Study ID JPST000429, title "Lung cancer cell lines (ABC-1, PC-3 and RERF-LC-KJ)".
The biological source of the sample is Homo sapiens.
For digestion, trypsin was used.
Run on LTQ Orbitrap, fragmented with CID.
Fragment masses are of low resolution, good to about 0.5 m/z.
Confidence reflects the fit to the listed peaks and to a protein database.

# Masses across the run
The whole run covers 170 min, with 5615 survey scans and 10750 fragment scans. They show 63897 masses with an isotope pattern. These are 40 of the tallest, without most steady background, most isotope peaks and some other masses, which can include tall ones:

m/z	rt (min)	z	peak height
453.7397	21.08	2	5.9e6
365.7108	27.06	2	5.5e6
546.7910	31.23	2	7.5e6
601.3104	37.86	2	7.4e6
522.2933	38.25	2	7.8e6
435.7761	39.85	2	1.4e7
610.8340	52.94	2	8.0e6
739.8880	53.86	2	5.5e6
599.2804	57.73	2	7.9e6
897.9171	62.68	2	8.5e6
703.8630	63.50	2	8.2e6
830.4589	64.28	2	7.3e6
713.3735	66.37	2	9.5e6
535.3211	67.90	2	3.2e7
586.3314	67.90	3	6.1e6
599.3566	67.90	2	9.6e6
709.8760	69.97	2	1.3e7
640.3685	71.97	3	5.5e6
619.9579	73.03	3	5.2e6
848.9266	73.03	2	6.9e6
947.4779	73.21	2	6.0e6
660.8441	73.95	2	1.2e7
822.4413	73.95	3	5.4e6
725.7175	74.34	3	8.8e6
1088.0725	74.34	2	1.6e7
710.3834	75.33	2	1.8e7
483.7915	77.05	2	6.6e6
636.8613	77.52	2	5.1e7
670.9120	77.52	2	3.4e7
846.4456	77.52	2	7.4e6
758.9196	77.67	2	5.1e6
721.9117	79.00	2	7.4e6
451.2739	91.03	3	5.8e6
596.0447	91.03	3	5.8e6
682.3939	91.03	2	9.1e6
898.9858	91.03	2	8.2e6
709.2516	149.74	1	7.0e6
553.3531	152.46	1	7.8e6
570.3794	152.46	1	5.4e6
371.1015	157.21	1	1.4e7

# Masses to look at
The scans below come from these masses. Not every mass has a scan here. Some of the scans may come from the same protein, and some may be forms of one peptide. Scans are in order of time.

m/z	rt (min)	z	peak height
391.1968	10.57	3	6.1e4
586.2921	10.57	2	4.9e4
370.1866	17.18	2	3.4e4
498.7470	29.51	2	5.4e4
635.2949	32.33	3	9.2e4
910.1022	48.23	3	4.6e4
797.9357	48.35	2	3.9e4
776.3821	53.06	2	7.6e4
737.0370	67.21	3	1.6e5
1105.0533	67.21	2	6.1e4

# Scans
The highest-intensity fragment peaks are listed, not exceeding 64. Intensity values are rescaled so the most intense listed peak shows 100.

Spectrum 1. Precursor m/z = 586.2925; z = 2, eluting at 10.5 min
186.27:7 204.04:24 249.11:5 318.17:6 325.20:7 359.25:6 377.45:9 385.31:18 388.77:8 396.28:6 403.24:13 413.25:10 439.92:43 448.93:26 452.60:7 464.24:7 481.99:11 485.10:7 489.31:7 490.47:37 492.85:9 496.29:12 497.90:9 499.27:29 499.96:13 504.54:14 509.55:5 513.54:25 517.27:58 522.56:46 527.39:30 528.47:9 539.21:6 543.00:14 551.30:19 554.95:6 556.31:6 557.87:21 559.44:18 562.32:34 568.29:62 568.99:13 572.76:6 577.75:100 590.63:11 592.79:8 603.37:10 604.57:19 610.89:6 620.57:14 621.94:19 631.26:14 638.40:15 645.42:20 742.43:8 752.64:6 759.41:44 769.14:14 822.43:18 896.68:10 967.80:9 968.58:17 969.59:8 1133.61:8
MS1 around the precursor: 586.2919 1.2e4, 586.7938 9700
Top hit: SSTHNKPSEGK
Assignment confidence: secure, 99%
Alternative assignments: none
Source protein: SPATS2-like protein (SPATS2L, Q9NUQ6)
Matched peaks: 186.27 (y2-H2O), 204.04 (y2), 385.31 (a4), 403.24 (y4-NH3), 413.25 (b4), 439.92 (y8-H2O²⁺), 448.93 (y8²⁺), 490.47 (y9-H2O²⁺), 517.27 (y5), 527.39 (b5), 528.47 (b5+i), 543.00 (y10²⁺), 577.75 (precursor-H2O²⁺), 638.40 (b6-NH3), 645.42 (y6), 742.43 (y7-NH3), 752.64 (b7), 759.41 (y7), 822.43 (b8-NH3), 896.68 (y8), 968.58 (b9), 969.59 (b9+i)

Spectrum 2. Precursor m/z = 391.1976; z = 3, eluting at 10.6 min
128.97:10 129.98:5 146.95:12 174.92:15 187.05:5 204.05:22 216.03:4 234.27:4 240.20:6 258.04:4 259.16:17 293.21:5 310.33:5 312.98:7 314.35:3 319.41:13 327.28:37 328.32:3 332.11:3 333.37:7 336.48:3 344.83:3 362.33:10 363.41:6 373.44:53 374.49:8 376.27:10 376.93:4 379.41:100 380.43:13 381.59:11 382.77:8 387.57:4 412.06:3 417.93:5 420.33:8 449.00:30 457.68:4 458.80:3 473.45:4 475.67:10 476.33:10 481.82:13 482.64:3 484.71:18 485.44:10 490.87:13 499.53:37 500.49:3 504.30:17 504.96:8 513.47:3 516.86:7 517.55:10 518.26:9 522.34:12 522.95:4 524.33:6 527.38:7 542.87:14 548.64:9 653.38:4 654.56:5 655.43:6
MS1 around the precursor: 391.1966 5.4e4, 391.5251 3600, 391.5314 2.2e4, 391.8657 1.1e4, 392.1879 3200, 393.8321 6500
The same neutral mass as scan 1, at another charge and at about the same time. Shared peaks include scan 1's y2, y8²⁺ and y10²⁺.
Top hit: SSTHNKPSEGK
Assignment confidence: secure, 99%
Alternative assignments: none
Source protein: SPATS2-like protein (SPATS2L, Q9NUQ6)
Matched peaks: 128.97 (y1-H2O), 146.95 (y1 or a2), 174.92 (b2), 204.05 (y2), 258.04 (b3-H2O), 259.16 (y5²⁺), 362.33 (y10³⁺), 449.00 (y8²⁺), 475.67 (b9-H2O²⁺), 484.71 (b9²⁺), 499.53 (y9²⁺), 504.30 (b10-H2O²⁺), 542.87 (y10²⁺)

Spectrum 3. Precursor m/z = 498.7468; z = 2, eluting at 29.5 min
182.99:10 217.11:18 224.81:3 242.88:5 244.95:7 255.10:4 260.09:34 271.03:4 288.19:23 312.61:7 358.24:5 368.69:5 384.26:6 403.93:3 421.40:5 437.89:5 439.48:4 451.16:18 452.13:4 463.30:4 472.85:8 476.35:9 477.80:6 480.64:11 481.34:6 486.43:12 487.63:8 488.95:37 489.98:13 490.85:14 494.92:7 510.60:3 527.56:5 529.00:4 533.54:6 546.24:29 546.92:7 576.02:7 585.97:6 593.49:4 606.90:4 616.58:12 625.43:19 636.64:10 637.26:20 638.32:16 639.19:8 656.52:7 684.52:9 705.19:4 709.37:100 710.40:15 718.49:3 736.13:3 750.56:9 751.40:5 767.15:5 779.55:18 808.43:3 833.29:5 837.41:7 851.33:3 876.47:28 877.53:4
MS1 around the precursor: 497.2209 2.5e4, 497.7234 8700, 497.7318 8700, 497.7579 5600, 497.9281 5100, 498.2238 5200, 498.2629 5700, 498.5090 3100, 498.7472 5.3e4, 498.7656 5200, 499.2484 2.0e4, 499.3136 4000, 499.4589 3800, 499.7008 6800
Top hit: C[+71.0371]LAMGM[+15.9949]KR
Assignment confidence: uncertain, 45%
Alternative assignments: C[+71.0371]LAM[+15.9949]GMKR - uncertain, 45%
Source protein: Retinoic acid receptor RXR-alpha (RXRA, P19793)
Matched peaks for the leading candidate: 260.09 (a2), 288.19 (b2), 709.37 (y6), 710.40 (y6+i)

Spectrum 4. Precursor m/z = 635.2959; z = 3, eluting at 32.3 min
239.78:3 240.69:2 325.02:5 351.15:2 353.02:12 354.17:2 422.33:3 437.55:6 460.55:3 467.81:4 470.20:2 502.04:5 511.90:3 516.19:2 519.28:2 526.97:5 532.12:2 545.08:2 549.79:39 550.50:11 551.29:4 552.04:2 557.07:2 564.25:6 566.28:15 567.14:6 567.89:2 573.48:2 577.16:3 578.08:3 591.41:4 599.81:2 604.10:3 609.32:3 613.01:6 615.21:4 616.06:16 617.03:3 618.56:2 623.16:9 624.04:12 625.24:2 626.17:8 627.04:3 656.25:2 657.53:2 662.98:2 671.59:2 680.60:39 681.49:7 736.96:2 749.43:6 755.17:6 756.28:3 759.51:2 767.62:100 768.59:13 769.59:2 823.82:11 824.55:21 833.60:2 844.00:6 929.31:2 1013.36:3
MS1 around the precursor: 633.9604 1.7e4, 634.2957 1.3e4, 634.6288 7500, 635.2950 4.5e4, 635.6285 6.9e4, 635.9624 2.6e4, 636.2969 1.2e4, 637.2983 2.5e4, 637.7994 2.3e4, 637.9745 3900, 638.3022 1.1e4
Top hit: EQIC[+71.0371]EVEEGDKPDVDK
Assignment confidence: probable, 90%
Alternative assignments: none
Source protein: Retinaldehyde dehydrogenase 3 (ALDH1A3, P47895)
Matched peaks: 353.02 (b3-H2O), 354.17 (b3-H2O+i), 502.04 (y9²⁺), 516.19 (b8²⁺), 549.79 (y14³⁺), 566.28 (y10²⁺), 573.48 (y5), 616.06 (y11²⁺), 680.60 (y12²⁺), 767.62 (y13²⁺), 823.82 (y14²⁺)

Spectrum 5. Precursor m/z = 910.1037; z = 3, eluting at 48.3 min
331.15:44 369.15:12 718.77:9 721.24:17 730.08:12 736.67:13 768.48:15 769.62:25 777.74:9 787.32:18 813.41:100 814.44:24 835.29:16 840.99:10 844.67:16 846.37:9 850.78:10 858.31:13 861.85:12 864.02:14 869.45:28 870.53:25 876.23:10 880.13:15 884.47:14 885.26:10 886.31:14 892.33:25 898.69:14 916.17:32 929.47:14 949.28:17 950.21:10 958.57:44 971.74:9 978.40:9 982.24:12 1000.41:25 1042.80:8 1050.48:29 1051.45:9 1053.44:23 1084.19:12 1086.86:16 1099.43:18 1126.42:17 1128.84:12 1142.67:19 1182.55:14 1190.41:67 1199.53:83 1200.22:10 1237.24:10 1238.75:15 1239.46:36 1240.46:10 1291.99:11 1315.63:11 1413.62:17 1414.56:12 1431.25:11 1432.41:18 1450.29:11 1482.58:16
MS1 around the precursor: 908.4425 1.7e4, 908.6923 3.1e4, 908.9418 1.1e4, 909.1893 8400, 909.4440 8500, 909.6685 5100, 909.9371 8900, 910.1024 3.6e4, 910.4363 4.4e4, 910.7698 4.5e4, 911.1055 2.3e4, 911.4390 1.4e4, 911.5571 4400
Top hit: QGAESDQAEPIIC[+71.0371]SSGAEAPANSLPSK
Assignment confidence: probable, 90%
Alternative assignments: none
Source protein: Mitochondrial antiviral-signaling protein (MAVS, Q7Z434)
Matched peaks: 331.15 (y3), 787.32 (b8), 813.41 (y8), 814.44 (y8+i), 858.31 (b17²⁺ or y17²⁺), 884.47 (y9), 916.17 (b9), 958.57 (b19²⁺), 971.74 (y19²⁺), 1099.43 (b22²⁺), 1126.42 (b11), 1128.84 (y22²⁺), 1190.41 (b24-H2O²⁺), 1199.53 (b24²⁺), 1239.46 (b12), 1240.46 (b12+i), 1315.63 (y14), 1413.62 (b13), 1414.56 (b13+i), 1482.58 (b14-H2O)

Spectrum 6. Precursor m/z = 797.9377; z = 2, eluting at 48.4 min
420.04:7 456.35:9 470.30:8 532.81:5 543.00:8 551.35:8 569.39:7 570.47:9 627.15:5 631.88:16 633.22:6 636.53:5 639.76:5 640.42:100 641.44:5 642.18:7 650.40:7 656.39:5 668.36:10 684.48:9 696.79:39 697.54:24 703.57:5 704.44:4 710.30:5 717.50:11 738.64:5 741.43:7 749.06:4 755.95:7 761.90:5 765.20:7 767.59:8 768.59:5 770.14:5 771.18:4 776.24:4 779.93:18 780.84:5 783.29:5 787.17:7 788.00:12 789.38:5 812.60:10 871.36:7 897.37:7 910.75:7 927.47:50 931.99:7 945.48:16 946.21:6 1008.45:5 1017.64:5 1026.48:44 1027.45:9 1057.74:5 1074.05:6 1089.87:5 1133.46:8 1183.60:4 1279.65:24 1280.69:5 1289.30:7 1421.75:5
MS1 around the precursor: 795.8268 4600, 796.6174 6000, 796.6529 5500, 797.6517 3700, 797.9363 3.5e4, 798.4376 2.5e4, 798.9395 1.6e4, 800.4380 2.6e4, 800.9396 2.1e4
Top hit: TTLPGVVN(+0.98)GANNPAIR
Assignment confidence: secure, 99%
Alternative assignments: none
Source protein: Acid sphingomyelinase-like phosphodiesterase 3b (SMPDL3B, Q92485)
Matched peaks: 456.35 (y4), 470.30 (b5), 551.35 (b6-H2O), 569.39 (b6), 570.47 (y5), 640.42 (y13²⁺ or a7), 650.40 (b7-H2O), 668.36 (b7), 684.48 (y6), 696.79 (y14²⁺), 812.60 (y8), 927.47 (y9), 1026.48 (y10), 1027.45 (y10+i), 1279.65 (y13), 1280.69 (y13+i)

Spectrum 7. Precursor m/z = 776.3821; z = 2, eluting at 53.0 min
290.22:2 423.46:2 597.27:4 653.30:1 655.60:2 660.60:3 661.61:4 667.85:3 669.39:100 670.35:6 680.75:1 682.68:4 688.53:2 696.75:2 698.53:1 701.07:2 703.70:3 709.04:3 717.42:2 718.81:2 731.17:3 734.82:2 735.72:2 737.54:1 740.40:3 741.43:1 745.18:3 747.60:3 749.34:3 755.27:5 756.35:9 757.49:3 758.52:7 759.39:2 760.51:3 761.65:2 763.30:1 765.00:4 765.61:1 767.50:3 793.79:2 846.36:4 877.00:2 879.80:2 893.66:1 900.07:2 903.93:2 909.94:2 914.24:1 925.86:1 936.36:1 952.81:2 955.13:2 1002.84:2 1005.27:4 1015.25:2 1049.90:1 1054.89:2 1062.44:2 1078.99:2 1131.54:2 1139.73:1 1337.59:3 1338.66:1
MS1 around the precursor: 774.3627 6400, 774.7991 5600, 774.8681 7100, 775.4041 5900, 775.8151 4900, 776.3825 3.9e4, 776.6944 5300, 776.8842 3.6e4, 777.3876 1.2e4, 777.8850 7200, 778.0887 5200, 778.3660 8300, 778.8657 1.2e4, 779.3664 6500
Top hit: TIPTDDNVVC[+71.0371]FTR
Assignment confidence: probable, 90%
Alternative assignments: none
Source protein: Retinaldehyde dehydrogenase 3 (ALDH1A3, P47895)
Matched peaks: 597.27 (y4), 669.39 (y11²⁺), 740.40 (b7-NH3), 741.43 (b7-NH3+i), 767.50 (precursor-H2O²⁺), 1337.59 (y11), 1338.66 (y11+i)

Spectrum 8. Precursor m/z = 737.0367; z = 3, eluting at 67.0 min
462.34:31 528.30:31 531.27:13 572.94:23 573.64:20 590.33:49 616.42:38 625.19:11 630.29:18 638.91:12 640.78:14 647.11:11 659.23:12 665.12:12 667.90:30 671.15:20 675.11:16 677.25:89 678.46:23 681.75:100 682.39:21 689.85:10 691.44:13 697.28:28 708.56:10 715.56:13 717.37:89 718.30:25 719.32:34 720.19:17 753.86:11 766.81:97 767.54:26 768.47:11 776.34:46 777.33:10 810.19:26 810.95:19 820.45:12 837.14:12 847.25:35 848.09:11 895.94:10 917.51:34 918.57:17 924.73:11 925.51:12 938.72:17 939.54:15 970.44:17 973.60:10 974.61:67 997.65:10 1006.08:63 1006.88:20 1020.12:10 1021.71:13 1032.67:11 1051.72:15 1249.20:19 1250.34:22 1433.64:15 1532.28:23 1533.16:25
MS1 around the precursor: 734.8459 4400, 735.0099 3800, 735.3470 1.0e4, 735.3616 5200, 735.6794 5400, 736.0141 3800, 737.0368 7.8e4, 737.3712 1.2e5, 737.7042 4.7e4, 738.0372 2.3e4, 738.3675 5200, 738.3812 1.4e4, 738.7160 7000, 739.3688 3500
Top hit: VVYGGGAAEISC[+71.0371]ALAVSQEADK
Assignment confidence: probable, 90%
Alternative assignments: none
Source protein: T-complex protein 1 subunit epsilon (CCT5, P48643)
Matched peaks: 462.34 (y4), 590.33 (y5), 616.42 (b13-H2O²⁺), 625.19 (b13²⁺), 647.11 (y12²⁺), 677.25 (y6), 681.75 (b14²⁺), 708.56 (b15-H2O²⁺), 717.37 (b15²⁺), 766.81 (b16²⁺), 776.34 (y7), 777.33 (y7+i), 847.25 (y8), 848.09 (y8+i), 895.94 (y18²⁺), 917.51 (b10), 918.57 (b10+i), 924.73 (y19²⁺), 974.61 (b20²⁺), 1006.08 (y20²⁺), 1433.64 (b15)

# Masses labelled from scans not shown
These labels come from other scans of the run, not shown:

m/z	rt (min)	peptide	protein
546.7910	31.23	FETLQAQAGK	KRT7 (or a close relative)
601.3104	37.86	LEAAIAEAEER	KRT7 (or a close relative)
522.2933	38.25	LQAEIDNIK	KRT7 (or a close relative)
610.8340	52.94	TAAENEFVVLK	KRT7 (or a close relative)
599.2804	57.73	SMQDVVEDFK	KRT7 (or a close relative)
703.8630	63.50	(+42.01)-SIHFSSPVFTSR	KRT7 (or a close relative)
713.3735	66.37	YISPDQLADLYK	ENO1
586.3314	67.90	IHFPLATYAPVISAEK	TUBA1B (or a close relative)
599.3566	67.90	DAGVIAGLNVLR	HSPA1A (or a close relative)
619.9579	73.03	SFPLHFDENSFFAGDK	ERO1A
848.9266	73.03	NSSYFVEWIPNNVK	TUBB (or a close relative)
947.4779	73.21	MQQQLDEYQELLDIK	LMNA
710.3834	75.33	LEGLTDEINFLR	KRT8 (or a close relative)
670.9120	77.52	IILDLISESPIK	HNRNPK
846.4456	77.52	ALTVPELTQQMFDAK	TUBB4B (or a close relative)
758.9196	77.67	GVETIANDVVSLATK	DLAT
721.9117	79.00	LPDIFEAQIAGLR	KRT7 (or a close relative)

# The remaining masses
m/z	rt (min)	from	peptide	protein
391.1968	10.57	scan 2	SSTHNKPSEGK	SPATS2L
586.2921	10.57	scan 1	SSTHNKPSEGK	SPATS2L
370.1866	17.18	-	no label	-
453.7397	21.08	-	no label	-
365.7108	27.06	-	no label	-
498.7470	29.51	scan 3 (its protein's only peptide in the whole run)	C[+71.0371]LAMGM[+15.9949]KR (site uncertain)	RXRA (rests on one peptide)
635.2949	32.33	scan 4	EQIC[+71.0371]EVEEGDKPDVDK	ALDH1A3
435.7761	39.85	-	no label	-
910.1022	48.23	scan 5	QGAESDQAEPIIC[+71.0371]SSGAEAPANSLPSK	MAVS
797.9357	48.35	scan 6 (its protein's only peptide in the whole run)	TTLPGVVN(+0.98)GANNPAIR	SMPDL3B (rests on one peptide)
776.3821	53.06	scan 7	TIPTDDNVVC[+71.0371]FTR	ALDH1A3
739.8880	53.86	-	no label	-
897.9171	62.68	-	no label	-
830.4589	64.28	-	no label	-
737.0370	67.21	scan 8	VVYGGGAAEISC[+71.0371]ALAVSQEADK	CCT5
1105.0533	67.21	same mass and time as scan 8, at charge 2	VVYGGGAAEISC[+71.0371]ALAVSQEADK	CCT5
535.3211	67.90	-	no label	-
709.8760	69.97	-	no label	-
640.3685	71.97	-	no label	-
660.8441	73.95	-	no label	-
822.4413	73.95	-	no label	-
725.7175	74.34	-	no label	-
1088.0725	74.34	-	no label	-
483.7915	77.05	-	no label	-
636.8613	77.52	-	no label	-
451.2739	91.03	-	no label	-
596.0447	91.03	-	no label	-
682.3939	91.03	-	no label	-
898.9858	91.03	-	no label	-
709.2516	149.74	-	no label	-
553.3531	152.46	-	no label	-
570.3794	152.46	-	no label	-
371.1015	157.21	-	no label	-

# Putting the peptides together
- Scans 4 and 7: 2 peptides of Retinaldehyde dehydrogenase 3 (ALDH1A3, P47895). These scans cover residues 58-73 and 155-167 of its 512 residues.